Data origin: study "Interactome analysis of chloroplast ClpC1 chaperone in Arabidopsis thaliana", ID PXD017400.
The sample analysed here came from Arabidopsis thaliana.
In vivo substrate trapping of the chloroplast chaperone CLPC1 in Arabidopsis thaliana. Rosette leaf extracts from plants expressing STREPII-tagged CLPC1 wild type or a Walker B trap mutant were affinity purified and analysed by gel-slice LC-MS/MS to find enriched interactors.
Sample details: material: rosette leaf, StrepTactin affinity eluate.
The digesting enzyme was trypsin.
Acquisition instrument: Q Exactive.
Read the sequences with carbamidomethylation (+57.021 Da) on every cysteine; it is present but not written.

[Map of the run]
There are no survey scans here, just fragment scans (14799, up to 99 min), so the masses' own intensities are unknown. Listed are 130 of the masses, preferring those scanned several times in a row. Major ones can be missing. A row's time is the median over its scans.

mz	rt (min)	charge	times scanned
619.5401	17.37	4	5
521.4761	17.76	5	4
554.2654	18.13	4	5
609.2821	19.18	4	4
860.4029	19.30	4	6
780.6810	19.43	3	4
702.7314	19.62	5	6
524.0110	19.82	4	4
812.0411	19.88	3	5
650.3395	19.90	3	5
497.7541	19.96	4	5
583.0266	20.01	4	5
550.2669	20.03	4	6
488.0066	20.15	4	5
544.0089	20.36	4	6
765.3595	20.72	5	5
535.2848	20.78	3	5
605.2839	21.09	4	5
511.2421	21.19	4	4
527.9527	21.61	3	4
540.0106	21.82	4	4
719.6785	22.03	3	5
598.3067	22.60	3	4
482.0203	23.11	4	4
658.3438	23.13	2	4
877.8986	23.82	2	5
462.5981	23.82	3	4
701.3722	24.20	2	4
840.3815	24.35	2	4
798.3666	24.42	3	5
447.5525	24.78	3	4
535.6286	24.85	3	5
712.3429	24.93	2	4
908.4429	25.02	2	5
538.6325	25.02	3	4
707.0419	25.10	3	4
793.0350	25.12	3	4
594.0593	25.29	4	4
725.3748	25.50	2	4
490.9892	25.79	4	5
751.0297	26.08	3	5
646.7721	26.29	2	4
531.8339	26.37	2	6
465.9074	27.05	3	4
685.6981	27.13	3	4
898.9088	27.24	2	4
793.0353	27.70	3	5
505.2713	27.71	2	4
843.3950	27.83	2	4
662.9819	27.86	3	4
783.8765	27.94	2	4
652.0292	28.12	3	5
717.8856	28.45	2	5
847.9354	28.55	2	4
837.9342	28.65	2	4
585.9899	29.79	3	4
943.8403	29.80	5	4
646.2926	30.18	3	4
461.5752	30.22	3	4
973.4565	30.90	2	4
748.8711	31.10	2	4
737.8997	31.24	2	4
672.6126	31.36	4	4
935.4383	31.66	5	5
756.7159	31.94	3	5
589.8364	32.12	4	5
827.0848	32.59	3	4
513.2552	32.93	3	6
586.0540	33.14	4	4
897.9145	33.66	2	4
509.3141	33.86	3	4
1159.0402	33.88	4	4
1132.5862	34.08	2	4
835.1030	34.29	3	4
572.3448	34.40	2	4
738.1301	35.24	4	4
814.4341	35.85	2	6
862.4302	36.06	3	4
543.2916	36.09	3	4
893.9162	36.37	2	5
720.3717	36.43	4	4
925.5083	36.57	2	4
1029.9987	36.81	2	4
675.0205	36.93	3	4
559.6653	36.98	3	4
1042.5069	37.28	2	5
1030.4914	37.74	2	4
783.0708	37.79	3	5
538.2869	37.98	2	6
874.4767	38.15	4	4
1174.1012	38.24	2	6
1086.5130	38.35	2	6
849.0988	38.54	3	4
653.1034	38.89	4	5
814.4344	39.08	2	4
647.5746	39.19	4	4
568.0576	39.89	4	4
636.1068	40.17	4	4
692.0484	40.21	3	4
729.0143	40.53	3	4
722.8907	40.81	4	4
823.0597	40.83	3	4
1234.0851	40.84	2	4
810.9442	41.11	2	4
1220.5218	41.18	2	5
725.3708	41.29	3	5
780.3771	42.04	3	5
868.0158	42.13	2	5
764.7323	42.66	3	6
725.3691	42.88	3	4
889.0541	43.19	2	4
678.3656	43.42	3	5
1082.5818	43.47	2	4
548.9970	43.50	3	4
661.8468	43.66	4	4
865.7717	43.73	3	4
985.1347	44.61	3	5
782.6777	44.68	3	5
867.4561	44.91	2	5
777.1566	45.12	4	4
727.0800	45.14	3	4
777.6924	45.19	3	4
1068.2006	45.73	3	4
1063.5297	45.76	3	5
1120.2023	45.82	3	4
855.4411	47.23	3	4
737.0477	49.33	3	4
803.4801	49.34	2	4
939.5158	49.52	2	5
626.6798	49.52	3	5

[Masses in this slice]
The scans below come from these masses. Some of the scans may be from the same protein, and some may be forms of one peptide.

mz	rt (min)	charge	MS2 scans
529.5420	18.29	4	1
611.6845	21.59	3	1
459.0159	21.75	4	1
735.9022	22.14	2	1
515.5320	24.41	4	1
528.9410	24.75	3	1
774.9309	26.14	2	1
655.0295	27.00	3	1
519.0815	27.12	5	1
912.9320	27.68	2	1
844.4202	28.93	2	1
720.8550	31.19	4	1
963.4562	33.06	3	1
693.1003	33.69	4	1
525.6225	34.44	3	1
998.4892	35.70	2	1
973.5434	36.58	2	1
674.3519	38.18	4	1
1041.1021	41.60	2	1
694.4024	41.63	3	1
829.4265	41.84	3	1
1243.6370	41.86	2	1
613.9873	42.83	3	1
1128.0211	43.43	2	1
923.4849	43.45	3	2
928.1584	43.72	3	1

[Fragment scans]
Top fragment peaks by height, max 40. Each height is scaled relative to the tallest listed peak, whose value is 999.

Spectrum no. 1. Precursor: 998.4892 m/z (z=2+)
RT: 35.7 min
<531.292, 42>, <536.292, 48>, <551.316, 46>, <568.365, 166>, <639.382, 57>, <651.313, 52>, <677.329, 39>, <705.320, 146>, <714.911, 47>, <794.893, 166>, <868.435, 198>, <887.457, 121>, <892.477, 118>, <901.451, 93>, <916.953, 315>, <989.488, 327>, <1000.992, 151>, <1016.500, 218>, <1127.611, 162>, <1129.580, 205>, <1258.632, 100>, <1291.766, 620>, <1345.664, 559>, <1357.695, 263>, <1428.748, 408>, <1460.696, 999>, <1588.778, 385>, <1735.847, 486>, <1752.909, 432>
Assignments: [(531.292, "y4"), (887.457, "y7"), (1016.500, "y8"), (1129.580, "y9"), (1258.632, "y10"), (1345.664, "y11"), (1460.696, "y12"), (1588.778, "y13"), (794.893, "y13^2+"), (1735.847, "y14"), (868.435, "y14^2+"), (916.953, "y15^2+"), (536.292, "b4"), (651.313, "b5"), (989.488, "parent-18^2+")]
Top hit: YPFKDSEIENELNELR
Conf.: near certain, 99%
Source protein: Membrane-associated protein VIPP1, chloroplastic (VIPP1, O80796)

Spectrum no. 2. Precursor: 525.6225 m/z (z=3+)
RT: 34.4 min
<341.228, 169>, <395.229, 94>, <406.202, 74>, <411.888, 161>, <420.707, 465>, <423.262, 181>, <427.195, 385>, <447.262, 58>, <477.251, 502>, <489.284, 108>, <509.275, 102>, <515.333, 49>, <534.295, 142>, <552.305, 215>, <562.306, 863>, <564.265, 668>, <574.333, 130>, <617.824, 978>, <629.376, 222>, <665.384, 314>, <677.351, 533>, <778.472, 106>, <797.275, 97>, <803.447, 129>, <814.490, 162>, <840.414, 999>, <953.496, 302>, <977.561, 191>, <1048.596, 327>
Assignments: [(564.265, "y4"), (677.351, "y5"), (840.414, "y6"), (420.707, "y6^2+"), (953.496, "y7"), (477.251, "y7^2+"), (562.306, "y9^2+"), (509.275, "b5"), (617.824, "y10-17^2+"), (447.262, "int(GLIY)")]
Top hit: (pyro)-QVLQGLIYLHHDR
Conf.: near certain, 99%
Source protein: Mitogen-activated protein kinase kinase 2 (MKK2, Q9S7U9)

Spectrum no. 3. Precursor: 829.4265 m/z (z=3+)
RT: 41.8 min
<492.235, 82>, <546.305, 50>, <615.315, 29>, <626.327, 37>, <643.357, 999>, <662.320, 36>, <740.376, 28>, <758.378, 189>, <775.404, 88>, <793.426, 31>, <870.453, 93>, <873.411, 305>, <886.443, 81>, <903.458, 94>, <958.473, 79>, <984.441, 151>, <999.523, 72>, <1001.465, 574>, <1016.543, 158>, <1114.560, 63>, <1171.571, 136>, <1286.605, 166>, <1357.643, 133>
Assignments: [(546.305, "y5"), (643.357, "y6"), (758.378, "y7"), (873.411, "y8"), (1001.465, "y9"), (1114.560, "y10"), (1171.571, "y11"), (1286.605, "y12"), (1357.643, "y13"), (662.320, "b6"), (775.404, "b7"), (903.458, "b8"), (1016.543, "b9"), (626.327, "y6-17"), (740.376, "y7-18"), (984.441, "y9-17"), (492.235, "y9-18^2+"), (886.443, "b8-17"), (999.523, "b9-17")]
Top hit: AAELYNLQILADGIQDDPGNVTR
Conf.: near certain, 99%
Source protein: Arogenate dehydratase 4, chloroplastic (ADT4, O22241)

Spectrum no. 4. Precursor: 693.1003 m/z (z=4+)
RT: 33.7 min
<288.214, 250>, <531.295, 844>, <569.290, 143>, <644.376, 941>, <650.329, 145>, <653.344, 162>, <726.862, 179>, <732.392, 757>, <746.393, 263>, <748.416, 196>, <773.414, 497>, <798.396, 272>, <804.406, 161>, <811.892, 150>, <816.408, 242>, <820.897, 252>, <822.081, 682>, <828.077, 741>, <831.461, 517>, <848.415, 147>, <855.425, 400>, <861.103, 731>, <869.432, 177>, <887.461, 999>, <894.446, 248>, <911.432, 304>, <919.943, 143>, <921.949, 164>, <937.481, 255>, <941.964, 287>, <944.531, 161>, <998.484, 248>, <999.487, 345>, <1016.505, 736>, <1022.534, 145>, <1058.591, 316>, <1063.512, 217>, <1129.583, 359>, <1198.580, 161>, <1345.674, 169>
Relative to scan 1, this peptide measures about 773.41 Da heavier. Recurring here: that scan's y4, y7, y8, y9 and y11.
Assignments: [(531.295, "y4"), (644.376, "y5"), (773.414, "y6"), (887.461, "y7"), (1016.505, "y8"), (1129.583, "y9"), (1345.674, "y11"), (998.484, "y16^2+"), (804.406, "y20^3+"), (861.103, "y22^3+"), (937.481, "b9"), (820.897, "b15^2+"), (941.964, "b17^2+"), (1063.512, "b19^2+"), (828.077, "b22^3+"), (869.432, "y7-18"), (999.487, "y8-17"), (811.892, "b15-18^2+")]
Top hit: STVAASTRYPFKDSEIENELNELR
Conf.: near certain, 99%
Source protein: Membrane-associated protein VIPP1, chloroplastic (VIPP1, O80796)

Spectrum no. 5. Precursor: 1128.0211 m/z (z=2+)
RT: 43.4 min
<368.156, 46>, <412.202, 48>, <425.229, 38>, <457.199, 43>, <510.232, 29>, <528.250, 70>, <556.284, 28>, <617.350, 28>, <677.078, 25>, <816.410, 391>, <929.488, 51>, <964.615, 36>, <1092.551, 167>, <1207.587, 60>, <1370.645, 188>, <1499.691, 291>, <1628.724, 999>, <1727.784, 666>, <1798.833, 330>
Assignments: [(816.410, "y6"), (929.488, "y7"), (1092.551, "y8"), (1207.587, "y9"), (1370.645, "y10"), (1499.691, "y11"), (1628.724, "y12"), (1727.784, "y13"), (1798.833, "y14"), (457.199, "b6"), (528.250, "b7"), (368.156, "b5-18"), (510.232, "b7-18")]
Top hit: AAEGGAAVEEYDYLPFFYSR
Conf.: very likely, 90%
Source protein: Monodehydroascorbate reductase 1, peroxisomal (MDAR1, Q9LFA3)

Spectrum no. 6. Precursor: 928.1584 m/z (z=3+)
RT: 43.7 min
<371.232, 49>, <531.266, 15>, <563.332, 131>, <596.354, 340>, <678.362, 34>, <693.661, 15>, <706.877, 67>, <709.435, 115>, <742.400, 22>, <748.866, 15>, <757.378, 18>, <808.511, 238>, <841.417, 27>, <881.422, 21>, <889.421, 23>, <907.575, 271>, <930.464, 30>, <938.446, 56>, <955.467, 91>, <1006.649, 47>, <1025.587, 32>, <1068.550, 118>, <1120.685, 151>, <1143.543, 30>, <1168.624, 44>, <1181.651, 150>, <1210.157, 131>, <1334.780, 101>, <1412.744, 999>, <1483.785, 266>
Assignments: [(596.354, "y6"), (709.435, "y7"), (808.511, "y8"), (907.575, "y9"), (1006.649, "y10"), (1120.685, "y11"), (1334.780, "y13"), (1181.651, "y22^2+"), (1210.157, "y23^2+"), (938.446, "b17^2+")]
Top hit: DFTGPSE(me)LADCLKDVNVVVIPAGVPR
Conf.: long shot, 15%
Close rivals: DFTGPSELADCLK(me)DVNVVVIPAGVPR, long shot, 15%; DFTGPSELAD(me)CLKDVNVVVIPAGVPR, long shot, 10%; none of these, toss-up, 60%
Too few site-determining ions to place the modification firmly.
Source protein: Malate dehydrogenase, chloroplastic (At3g47520, Q9SN86), if the peptide is right

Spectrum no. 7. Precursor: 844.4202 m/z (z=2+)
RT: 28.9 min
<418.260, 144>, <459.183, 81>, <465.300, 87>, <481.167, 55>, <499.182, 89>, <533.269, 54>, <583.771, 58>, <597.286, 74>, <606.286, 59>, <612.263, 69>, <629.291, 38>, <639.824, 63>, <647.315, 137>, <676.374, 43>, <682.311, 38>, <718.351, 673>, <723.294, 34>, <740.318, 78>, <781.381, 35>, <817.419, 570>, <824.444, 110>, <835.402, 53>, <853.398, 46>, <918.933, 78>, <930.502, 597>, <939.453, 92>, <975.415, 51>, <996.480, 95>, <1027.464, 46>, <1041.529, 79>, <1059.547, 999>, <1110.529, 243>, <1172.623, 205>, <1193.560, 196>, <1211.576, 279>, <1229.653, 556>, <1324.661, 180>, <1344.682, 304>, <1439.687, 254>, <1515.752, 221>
Assignments: [(533.269, "y5"), (647.315, "y6"), (718.351, "y7"), (817.419, "y8"), (930.502, "y9"), (1059.547, "y10"), (1172.623, "y11"), (1229.653, "y12"), (1344.682, "y13"), (1515.752, "y15"), (459.183, "b5"), (629.291, "b7"), (1041.529, "b11"), (499.182, "b6-17"), (612.263, "b7-17"), (740.318, "b8-18")]
Top hit: TAGNDGLELVANDSGVR
Conf.: near certain, 99%
Source protein: At5g02890 (At5g02890, Q9LYZ6)

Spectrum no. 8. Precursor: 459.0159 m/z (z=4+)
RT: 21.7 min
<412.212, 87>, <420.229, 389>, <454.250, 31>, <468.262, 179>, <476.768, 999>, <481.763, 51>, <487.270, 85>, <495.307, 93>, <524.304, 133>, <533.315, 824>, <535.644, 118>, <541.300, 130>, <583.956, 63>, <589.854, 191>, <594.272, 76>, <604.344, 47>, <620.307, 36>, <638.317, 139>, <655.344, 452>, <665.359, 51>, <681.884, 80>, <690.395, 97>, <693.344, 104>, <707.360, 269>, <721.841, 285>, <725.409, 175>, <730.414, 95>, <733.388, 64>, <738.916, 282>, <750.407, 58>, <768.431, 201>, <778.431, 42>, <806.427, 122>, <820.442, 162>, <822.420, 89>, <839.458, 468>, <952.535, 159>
Assignments: [(725.409, "y6"), (839.458, "y7"), (420.229, "y7^2+"), (952.535, "y8"), (476.768, "y8^2+"), (533.315, "y9^2+"), (589.854, "y10^2+"), (690.395, "y12^2+"), (738.916, "y13^2+"), (535.644, "y14^3+"), (541.300, "b5"), (655.344, "b6"), (768.431, "b7"), (822.420, "y7-17"), (468.262, "y8-17^2+"), (524.304, "y9-18^2+"), (681.884, "y12-17^2+"), (730.414, "y13-17^2+"), (638.317, "b6-17"), (750.407, "b7-18")]
Top hit: DLKPSNLLINHRGEVK
Conf.: near certain, 99%
Source protein: Mitogen-activated protein kinase kinase 2 (MKK2, Q9S7U9) (or a close relative)

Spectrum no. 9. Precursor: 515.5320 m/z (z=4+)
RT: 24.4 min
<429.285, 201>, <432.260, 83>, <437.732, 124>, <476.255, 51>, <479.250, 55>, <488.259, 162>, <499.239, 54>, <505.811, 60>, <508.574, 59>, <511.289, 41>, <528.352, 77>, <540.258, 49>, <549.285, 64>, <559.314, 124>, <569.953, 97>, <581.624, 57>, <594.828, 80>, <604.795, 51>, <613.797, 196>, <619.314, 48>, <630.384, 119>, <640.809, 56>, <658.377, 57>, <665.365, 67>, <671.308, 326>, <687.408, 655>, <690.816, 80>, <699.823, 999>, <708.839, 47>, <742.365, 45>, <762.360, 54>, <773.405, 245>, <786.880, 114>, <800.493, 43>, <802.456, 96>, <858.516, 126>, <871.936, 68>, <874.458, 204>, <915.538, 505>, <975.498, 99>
Assignments: none made
Top hit: no confident match

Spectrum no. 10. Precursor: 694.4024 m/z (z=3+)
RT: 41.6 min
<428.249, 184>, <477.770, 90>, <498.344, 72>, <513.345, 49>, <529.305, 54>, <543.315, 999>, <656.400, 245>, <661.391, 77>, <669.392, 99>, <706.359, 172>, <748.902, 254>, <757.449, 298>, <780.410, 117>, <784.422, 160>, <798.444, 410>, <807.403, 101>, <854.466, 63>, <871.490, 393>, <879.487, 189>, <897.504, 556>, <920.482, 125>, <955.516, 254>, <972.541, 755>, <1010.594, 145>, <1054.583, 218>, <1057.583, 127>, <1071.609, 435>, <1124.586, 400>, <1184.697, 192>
Assignments: [(543.315, "y5"), (656.400, "y6"), (757.449, "y7"), (871.490, "y8"), (972.541, "y9"), (1071.609, "y10"), (1184.697, "y11"), (428.249, "b5"), (669.392, "b7"), (798.444, "b8"), (897.504, "b9"), (1010.594, "b10"), (854.466, "y8-17"), (955.516, "y9-17"), (477.770, "y9-18^2+"), (1054.583, "y10-17"), (879.487, "b9-18")]
Top hit: LSGGLLQEVIVTNTLPVAEK
Conf.: near certain, 99%
Source protein: Ribose-phosphate pyrophosphokinase 1, chloroplastic (PRS1, Q42581)

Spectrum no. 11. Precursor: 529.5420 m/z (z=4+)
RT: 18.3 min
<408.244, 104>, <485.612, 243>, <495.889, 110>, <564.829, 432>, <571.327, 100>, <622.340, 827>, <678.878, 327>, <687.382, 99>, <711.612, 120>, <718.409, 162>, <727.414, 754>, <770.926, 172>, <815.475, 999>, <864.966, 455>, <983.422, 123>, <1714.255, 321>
Assignments: [(718.409, "y7"), (815.475, "y8"), (408.244, "y8^2+"), (564.829, "y11^2+"), (622.340, "y12^2+"), (678.878, "y13^2+"), (727.414, "y14^2+"), (770.926, "y15^2+"), (864.966, "y17^2+")]
Top hit: VSTVSTSPIDGQKPGTSGLRK
Conf.: very likely, 90%
Source protein: phosphoglucomutase (alpha-D-glucose-1,6-bisphosphate-dependent) (AT9943_LOCUS2029, A0A7G2DSK9)

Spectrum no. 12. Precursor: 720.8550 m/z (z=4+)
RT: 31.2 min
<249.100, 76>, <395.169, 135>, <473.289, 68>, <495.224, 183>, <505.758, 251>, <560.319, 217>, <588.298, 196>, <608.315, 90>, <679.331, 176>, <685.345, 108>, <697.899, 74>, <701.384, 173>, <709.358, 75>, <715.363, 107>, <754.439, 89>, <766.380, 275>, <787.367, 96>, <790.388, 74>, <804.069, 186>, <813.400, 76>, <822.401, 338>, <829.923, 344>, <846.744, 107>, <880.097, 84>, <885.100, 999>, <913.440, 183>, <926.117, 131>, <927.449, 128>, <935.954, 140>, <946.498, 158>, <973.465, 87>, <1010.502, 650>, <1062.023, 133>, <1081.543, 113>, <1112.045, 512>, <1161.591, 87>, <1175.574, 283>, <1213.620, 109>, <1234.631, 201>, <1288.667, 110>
Assignments: [(495.224, "y4"), (608.315, "y5"), (709.358, "y6"), (766.380, "y7"), (913.440, "y8"), (1010.502, "y9"), (505.758, "y9^2+"), (1081.543, "y10"), (946.498, "y16^2+"), (1112.045, "y19^2+"), (1161.591, "y20^2+"), (846.744, "y22^3+"), (885.100, "y23^3+"), (935.954, "b16^2+"), (685.345, "b12-17^2+"), (927.449, "b16-17^2+")]
Top hit: NLDESVTDDKLREHFAPFGTITSCK
Conf.: near certain, 99%
Source protein: Polyadenylate-binding protein 8 (PAB8, Q9FXA2)

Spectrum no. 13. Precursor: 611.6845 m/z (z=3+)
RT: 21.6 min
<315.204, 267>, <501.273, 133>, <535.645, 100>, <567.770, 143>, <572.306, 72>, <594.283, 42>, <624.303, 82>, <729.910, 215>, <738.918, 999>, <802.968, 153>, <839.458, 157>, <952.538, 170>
Same neutral mass as scan 8, in a different charge state and at about the same time. Recurring here: scan 8's y7, y8, y13^2+ and y14^3+.
Assignments: [(839.458, "y7"), (952.538, "y8"), (738.918, "y13^2+"), (802.968, "y14^2+"), (535.645, "y14^3+"), (729.910, "b13^2+")]
Top hit: DLKPSNLLINHRGEVK
Conf.: very likely, 90%
Source protein: Mitogen-activated protein kinase kinase 2 (MKK2, Q9S7U9) (or a close relative)

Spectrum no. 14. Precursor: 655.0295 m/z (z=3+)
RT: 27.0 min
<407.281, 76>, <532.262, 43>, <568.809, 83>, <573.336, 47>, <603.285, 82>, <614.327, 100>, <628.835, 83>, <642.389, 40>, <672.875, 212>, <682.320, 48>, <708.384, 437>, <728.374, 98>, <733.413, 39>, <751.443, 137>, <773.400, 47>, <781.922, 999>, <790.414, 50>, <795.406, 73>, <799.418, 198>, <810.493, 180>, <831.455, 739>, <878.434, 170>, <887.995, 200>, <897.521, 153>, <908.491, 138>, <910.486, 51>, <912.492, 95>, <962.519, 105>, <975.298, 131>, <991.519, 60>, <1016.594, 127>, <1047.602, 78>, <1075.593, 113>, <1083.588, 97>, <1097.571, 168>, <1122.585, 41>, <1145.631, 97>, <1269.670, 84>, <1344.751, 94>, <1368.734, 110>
Assignments: [(751.443, "y7"), (1016.594, "y9"), (1145.631, "y10"), (1344.751, "y12"), (672.875, "y12^2+"), (708.384, "y13^2+"), (781.922, "y14^2+"), (831.455, "y15^2+"), (887.995, "y16^2+"), (1269.670, "b12"), (733.413, "y7-18"), (628.835, "y11-17^2+"), (773.400, "y14-17^2+")]
Top hit: TSIVFAAQEHKGTSVLFK
Conf.: near certain, 99%
Source protein: Arogenate dehydratase 4, chloroplastic (ADT4, O22241) (or a close relative)

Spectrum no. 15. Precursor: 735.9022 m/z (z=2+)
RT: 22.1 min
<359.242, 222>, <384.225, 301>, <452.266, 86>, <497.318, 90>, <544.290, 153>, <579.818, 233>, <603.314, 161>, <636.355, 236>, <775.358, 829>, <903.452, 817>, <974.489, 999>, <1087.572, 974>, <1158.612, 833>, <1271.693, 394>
Assignments: [(359.242, "y3"), (603.314, "y5"), (775.358, "y7"), (903.452, "y8"), (974.489, "y9"), (1087.572, "y10"), (544.290, "y10^2+"), (1158.612, "y11"), (579.818, "y11^2+"), (1271.693, "y12"), (636.355, "y12^2+"), (384.225, "b4")]
Top hit: AQLALAKGDEDLAR
Conf.: near certain, 99%
Source protein: Membrane-associated protein VIPP1, chloroplastic (VIPP1, O80796)

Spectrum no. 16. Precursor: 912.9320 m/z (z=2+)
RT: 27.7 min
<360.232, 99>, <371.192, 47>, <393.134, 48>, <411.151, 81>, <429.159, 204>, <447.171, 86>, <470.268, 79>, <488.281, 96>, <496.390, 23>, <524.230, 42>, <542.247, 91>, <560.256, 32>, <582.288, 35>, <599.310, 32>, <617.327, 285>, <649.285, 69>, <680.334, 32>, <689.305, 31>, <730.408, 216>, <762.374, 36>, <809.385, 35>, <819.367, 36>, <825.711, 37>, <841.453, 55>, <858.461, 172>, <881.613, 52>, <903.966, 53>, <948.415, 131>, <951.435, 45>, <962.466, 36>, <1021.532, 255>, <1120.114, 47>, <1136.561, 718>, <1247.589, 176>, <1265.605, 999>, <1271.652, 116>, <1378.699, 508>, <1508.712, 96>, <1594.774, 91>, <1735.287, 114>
Assignments: [(488.281, "y4"), (617.327, "y5"), (730.408, "y6"), (858.461, "y7"), (1021.532, "y8"), (1136.561, "y9"), (1265.605, "y10"), (1378.699, "y11"), (1594.774, "y13"), (447.171, "b4"), (560.256, "b5"), (689.305, "b6"), (599.310, "y5-18"), (841.453, "y7-17"), (1247.589, "y10-18"), (429.159, "b4-18"), (542.247, "b5-18"), (371.192, "int(QIE)")]
Top hit: ETSELEDYQIEQVNK
Conf.: near certain, 99%
Source protein: Shewanella-like protein phosphatase 1 (SLP1, Q8L774)

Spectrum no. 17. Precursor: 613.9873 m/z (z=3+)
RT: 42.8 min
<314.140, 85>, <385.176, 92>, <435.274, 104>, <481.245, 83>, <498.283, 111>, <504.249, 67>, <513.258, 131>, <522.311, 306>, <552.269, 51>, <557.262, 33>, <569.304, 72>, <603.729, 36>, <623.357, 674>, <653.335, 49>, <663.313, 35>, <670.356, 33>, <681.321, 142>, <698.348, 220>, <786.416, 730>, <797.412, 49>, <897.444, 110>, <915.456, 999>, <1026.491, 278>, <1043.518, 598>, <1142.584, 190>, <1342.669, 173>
Assignments: [(435.274, "y3"), (522.311, "y4"), (623.357, "y5"), (786.416, "y6"), (915.456, "y7"), (1043.518, "y8"), (1142.584, "y9"), (1342.669, "y11"), (569.304, "b6"), (698.348, "b7"), (797.412, "b8"), (897.444, "y7-18"), (1026.491, "y8-17"), (513.258, "y8-18^2+"), (663.313, "y11-17^2+"), (481.245, "b5-17"), (681.321, "b7-17"), (670.356, "a7")]
Top hit: AQNALAEVQEYTSFLR
Conf.: very likely, 90%
Source protein: Arogenate dehydratase 4, chloroplastic (ADT4, O22241) (or a close relative)

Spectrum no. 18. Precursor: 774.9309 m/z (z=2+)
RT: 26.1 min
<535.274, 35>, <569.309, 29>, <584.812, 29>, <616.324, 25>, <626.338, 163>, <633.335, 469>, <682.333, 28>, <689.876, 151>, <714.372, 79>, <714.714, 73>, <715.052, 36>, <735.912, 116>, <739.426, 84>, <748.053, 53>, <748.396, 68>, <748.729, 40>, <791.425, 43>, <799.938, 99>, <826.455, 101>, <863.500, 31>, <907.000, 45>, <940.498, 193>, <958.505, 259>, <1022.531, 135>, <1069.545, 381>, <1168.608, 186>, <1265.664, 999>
Assignments: [(626.338, "y6"), (739.426, "y7"), (826.455, "y8"), (940.498, "y9"), (1069.545, "y10"), (535.274, "y10^2+"), (1168.608, "y11"), (584.812, "y11^2+"), (1265.664, "y12"), (633.335, "y12^2+"), (689.876, "y13^2+")]
Top hit: AVLPVENSLGGSIHR
Conf.: near certain, 99%
Source protein: Arogenate dehydratase 4, chloroplastic (ADT4, O22241) (or a close relative)

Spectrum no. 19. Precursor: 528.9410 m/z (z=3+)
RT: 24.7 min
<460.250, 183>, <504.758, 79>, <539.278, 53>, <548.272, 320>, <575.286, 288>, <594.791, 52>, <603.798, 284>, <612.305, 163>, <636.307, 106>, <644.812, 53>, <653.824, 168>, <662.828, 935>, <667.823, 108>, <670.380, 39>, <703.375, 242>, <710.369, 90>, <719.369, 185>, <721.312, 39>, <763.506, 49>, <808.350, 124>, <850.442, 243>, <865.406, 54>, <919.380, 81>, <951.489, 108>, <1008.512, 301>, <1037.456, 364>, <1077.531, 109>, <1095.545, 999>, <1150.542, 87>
Assignments: [(460.250, "y4"), (703.375, "y6"), (850.442, "y7"), (951.489, "y8"), (1008.512, "y9"), (504.758, "y9^2+"), (1095.545, "y10"), (548.272, "y10^2+"), (612.305, "y11^2+"), (662.828, "y12^2+"), (719.369, "y13^2+"), (1077.531, "y10-18"), (603.798, "y11-17^2+"), (653.824, "y12-18^2+"), (710.369, "y13-18^2+"), (865.406, "b8-17")]
Top hit: FLTQSGTFKDGDLR
Conf.: near certain, 99%
Source protein: Mitogen-activated protein kinase kinase 2 (MKK2, Q9S7U9) (or a close relative)

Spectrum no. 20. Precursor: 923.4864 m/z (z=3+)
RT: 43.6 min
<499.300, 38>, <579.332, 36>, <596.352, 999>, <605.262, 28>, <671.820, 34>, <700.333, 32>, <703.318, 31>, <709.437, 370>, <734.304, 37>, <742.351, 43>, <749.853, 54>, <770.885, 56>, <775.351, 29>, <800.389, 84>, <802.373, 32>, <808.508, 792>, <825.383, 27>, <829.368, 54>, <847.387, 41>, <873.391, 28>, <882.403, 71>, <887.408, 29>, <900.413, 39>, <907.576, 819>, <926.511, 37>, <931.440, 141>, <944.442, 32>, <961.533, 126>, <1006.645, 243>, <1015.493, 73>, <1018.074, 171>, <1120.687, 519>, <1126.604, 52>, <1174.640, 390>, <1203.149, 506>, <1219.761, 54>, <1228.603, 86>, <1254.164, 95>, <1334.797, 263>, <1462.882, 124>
Assignments: [(499.300, "y5"), (596.352, "y6"), (709.437, "y7"), (808.508, "y8"), (907.576, "y9"), (1006.645, "y10"), (1120.687, "y11"), (1219.761, "y12"), (1334.797, "y13"), (1462.882, "y14"), (961.533, "y18^2+"), (1018.074, "y19^2+"), (1174.640, "y22^2+"), (1203.149, "y23^2+"), (605.262, "b6"), (734.304, "b7"), (847.387, "b8"), (775.351, "b14^2+"), (931.440, "b17^2+"), (579.332, "y6-17"), (829.368, "b8-18"), (900.413, "b9-18"), (873.391, "b16-17^2+")]
Top hit: DFTGPSELADCLKDVNVVVIPAGVPR
Conf.: near certain, 99%
Source protein: Malate dehydrogenase, chloroplastic (At3g47520, Q9SN86)

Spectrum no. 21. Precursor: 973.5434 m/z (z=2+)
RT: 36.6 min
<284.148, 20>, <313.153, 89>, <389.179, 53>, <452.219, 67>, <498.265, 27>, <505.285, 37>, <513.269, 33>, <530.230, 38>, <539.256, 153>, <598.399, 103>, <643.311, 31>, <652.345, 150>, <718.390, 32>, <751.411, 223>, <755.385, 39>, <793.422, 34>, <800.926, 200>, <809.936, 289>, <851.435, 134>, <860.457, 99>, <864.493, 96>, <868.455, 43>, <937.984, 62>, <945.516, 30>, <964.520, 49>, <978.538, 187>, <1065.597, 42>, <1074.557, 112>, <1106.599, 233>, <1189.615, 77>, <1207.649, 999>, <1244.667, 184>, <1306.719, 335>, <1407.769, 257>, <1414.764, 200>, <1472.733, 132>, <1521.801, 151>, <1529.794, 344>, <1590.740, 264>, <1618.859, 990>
Assignments: [(452.219, "y4"), (539.256, "y5"), (652.345, "y6"), (751.411, "y7"), (864.493, "y8"), (978.538, "y9"), (1106.599, "y10"), (1207.649, "y11"), (1306.719, "y12"), (1407.769, "y13"), (1521.801, "y14"), (1618.859, "y15"), (809.936, "y15^2+"), (860.457, "y16^2+"), (1189.615, "y11-18"), (800.926, "y15-18^2+"), (851.435, "y16-18^2+"), (964.520, "parent-18^2+"), (313.153, "int(TPN)"), (513.269, "int(PNTVT)")]
Top hit: LITPNTVTQNIVLSGYGR
Conf.: near certain, 99%
Source protein: Pentatricopeptide repeat-containing protein At3g06430, chloroplastic (EMB2750, Q9SQU6)

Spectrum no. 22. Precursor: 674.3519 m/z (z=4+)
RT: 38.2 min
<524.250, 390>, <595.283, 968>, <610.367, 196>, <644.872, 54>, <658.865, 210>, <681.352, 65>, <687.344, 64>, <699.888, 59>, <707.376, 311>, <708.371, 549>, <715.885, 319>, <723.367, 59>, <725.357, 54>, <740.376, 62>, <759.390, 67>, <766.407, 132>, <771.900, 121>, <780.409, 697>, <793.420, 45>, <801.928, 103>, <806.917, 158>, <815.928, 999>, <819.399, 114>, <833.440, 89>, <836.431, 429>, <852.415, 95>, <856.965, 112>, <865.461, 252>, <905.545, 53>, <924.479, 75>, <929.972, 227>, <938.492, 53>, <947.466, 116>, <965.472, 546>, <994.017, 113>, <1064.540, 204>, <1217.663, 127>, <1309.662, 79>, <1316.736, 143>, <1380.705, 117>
Assignments: [(524.250, "y4"), (595.283, "y5"), (708.371, "y6"), (836.431, "y7"), (965.472, "y8"), (1064.540, "y9"), (707.376, "b6"), (1217.663, "b11"), (1316.736, "b12"), (658.865, "b12^2+"), (715.885, "b13^2+"), (780.409, "b14^2+"), (815.928, "b15^2+"), (865.461, "b16^2+"), (929.972, "b17^2+"), (994.017, "b18^2+"), (819.399, "y7-17"), (947.466, "y8-18"), (771.900, "b14-17^2+"), (806.917, "b15-18^2+")]
Top hit: LHLDEVKPEGVVNEAVEQIAYADR
Conf.: very likely, 90%
Source protein: CobW C-terminal domain-containing protein (At1g80480, A0A654ESB2)

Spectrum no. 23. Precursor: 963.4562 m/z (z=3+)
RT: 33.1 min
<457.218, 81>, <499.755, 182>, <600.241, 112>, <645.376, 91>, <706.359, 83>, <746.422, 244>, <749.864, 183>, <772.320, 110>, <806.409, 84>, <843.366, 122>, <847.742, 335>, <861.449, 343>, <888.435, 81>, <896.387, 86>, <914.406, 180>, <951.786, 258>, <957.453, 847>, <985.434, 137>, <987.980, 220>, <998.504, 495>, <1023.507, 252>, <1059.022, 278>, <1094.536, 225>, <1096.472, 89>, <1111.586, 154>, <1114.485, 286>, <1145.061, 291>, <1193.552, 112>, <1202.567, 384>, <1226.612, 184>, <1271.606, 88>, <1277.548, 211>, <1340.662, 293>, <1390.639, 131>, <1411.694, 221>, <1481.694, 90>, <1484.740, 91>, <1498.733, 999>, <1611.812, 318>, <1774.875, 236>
Assignments: [(645.376, "y7"), (746.422, "y8"), (861.449, "y9"), (998.504, "y10"), (499.755, "y10^2+"), (1111.586, "y11"), (1226.612, "y12"), (1340.662, "y13"), (1411.694, "y14"), (706.359, "y14^2+"), (1498.733, "y15"), (749.864, "y15^2+"), (1611.812, "y16"), (806.409, "y16^2+"), (1774.875, "y17"), (987.980, "y19^2+"), (1023.507, "y20^2+"), (1059.022, "y21^2+"), (1094.536, "y22^2+"), (1145.061, "y23^2+"), (1202.567, "y24^2+"), (847.742, "y25^3+"), (600.241, "b5"), (772.320, "b7"), (843.366, "b8"), (914.406, "b9"), (985.434, "b10"), (1114.485, "b11"), (1277.548, "b12"), (1390.639, "b13"), (1193.552, "b23^2+"), (1481.694, "y15-17"), (896.387, "b9-18"), (1096.472, "b11-18"), (957.453, "parent-18^3+")]
Top hit: EAFHDTAAAAEYISANDLHDTAAVASAR
Conf.: near certain, 99%
Source protein: Arogenate dehydratase 4, chloroplastic (ADT4, O22241)

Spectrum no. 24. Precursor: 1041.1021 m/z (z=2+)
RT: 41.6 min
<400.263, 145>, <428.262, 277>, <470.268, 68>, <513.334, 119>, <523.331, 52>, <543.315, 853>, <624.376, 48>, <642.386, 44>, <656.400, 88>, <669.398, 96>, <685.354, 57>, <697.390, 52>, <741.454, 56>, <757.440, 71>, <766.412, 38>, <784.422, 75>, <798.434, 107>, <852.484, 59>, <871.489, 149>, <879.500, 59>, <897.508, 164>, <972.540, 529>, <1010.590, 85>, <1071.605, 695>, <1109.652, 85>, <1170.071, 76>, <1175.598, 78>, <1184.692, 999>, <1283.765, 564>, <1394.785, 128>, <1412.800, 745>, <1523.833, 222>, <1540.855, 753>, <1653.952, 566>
The same neutral mass as scan 10, in a different charge state and at about the same time. Recurring here: that scan's b10, y5, y6, y7, y8, y9, y10 and y11.
Assignments: [(543.315, "y5"), (656.400, "y6"), (757.440, "y7"), (871.489, "y8"), (972.540, "y9"), (1071.605, "y10"), (1184.692, "y11"), (1283.765, "y12"), (642.386, "y12^2+"), (1412.800, "y13"), (1540.855, "y14"), (1653.952, "y15"), (669.398, "b7"), (798.434, "b8"), (897.508, "b9"), (1010.590, "b10"), (1109.652, "b11"), (1394.785, "y13-18"), (1523.833, "y14-17"), (523.331, "b6-18"), (879.500, "b9-18")]
Top hit: LSGGLLQEVIVTNTLPVAEK
Conf.: near certain, 99%
Source protein: Ribose-phosphate pyrophosphokinase 1, chloroplastic (PRS1, Q42581)

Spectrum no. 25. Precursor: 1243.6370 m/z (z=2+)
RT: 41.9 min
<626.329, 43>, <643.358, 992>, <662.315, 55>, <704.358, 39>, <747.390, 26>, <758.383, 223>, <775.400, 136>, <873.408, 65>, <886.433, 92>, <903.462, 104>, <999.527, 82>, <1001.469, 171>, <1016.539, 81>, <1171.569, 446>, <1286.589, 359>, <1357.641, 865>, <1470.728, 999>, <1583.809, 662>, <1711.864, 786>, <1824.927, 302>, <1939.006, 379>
Same neutral mass as scan 3, at another charge and at about the same time. Recurring here: scan 3's b9, y6, y7, y8, y9, y11, y12 and y13.
Assignments: [(643.358, "y6"), (758.383, "y7"), (873.408, "y8"), (1001.469, "y9"), (1171.569, "y11"), (1286.589, "y12"), (1357.641, "y13"), (1470.728, "y14"), (1583.809, "y15"), (1711.864, "y16"), (1824.927, "y17"), (1939.006, "y18"), (662.315, "b6"), (775.400, "b7"), (903.462, "b8"), (1016.539, "b9"), (626.329, "y6-17"), (886.433, "b8-17"), (999.527, "b9-17")]
Top hit: AAELYNLQILADGIQDDPGNVTR
Conf.: near certain, 99%
Source protein: Arogenate dehydratase 4, chloroplastic (ADT4, O22241)

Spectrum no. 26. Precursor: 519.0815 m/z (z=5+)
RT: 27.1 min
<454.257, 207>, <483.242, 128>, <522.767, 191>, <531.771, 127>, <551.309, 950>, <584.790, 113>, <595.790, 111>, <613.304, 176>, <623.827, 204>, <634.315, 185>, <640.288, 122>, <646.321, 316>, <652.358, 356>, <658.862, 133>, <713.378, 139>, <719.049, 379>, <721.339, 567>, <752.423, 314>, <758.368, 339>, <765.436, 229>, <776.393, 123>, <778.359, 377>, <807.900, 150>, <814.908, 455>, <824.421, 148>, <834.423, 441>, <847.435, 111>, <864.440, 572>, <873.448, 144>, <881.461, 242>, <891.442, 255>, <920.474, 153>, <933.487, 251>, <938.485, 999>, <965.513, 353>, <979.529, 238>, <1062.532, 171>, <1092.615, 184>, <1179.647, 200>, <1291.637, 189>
Assignments: [(454.257, "y4"), (551.309, "y5"), (652.358, "y6"), (765.436, "y7"), (979.529, "y9"), (1092.615, "y10"), (1179.647, "y11"), (658.862, "y12^2+"), (873.448, "y16^2+"), (965.513, "y18^2+"), (719.049, "y20^3+"), (864.440, "b16^2+"), (713.378, "b20^3+")]
Top hit: VISHPQALAQTEHSLDVLTPHAAR
Conf.: near certain, 99%
Source protein: Arogenate dehydratase 4, chloroplastic (ADT4, O22241)

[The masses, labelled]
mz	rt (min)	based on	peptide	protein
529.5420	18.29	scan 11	VSTVSTSPIDGQKPGTSGLRK	phosphoglucomutase (alpha-D-glucose-1,6-bisphosphate-dependent) (A0A7G2DSK9)
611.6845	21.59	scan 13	DLKPSNLLINHRGEVK	MKK2 (or a close relative)
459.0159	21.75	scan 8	DLKPSNLLINHRGEVK	MKK2 (or a close relative)
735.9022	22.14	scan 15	AQLALAKGDEDLAR	VIPP1
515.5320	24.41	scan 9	unknown	-
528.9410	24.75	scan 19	FLTQSGTFKDGDLR	MKK2 (or a close relative)
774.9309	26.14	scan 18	AVLPVENSLGGSIHR	ADT4 (or a close relative)
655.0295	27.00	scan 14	TSIVFAAQEHKGTSVLFK	ADT4 (or a close relative)
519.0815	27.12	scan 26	VISHPQALAQTEHSLDVLTPHAAR	ADT4
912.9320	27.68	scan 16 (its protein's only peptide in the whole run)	ETSELEDYQIEQVNK	SLP1 (rests on one peptide)
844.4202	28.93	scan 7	TAGNDGLELVANDSGVR	At5g02890 (Q9LYZ6)
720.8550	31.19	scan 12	NLDESVTDDKLREHFAPFGTITSCK	PAB8
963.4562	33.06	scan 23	EAFHDTAAAAEYISANDLHDTAAVASAR	ADT4
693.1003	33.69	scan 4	STVAASTRYPFKDSEIENELNELR	VIPP1
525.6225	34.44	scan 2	(pyro)-QVLQGLIYLHHDR	MKK2
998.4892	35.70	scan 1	YPFKDSEIENELNELR	VIPP1
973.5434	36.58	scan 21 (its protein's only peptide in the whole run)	LITPNTVTQNIVLSGYGR	EMB2750 (rests on one peptide)
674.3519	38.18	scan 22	LHLDEVKPEGVVNEAVEQIAYADR	CobW C-terminal domain-containing protein (A0A654ESB2)
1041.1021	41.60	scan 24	LSGGLLQEVIVTNTLPVAEK	PRS1
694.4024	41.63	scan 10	LSGGLLQEVIVTNTLPVAEK	PRS1
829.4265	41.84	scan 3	AAELYNLQILADGIQDDPGNVTR	ADT4
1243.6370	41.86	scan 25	AAELYNLQILADGIQDDPGNVTR	ADT4
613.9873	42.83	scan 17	AQNALAEVQEYTSFLR	ADT4 (or a close relative)
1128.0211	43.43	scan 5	AAEGGAAVEEYDYLPFFYSR	MDAR1
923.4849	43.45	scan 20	DFTGPSELADCLKDVNVVVIPAGVPR	At3g47520
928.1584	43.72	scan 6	DFTGPSE(me)LADCLKDVNVVVIPAGVPR (only a guess)	At3g47520, if the peptide is right

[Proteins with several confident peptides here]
- Scans 1, 4 and 15: 3 peptides of Membrane-associated protein VIPP1, chloroplastic (VIPP1, O80796). These scans cover residues 146-159 and 301-324 of its 330 residues.
- Scans 2, 8, 13 and 19: 3 peptides of Mitogen-activated protein kinase kinase 2 (MKK2, Q9S7U9). These scans cover residues 25-38, 174-186 and 192-207 of its 363 residues. 2 of the peptides could also come from a close relative.
- Scans 3, 14, 17, 18, 23, 25 and 26: 6 peptides of Arogenate dehydratase 4, chloroplastic (ADT4, O22241). These scans cover residues 171-185, 223-297, 316-333 and 389-404 of its 424 residues. 3 of the peptides could also come from a close relative.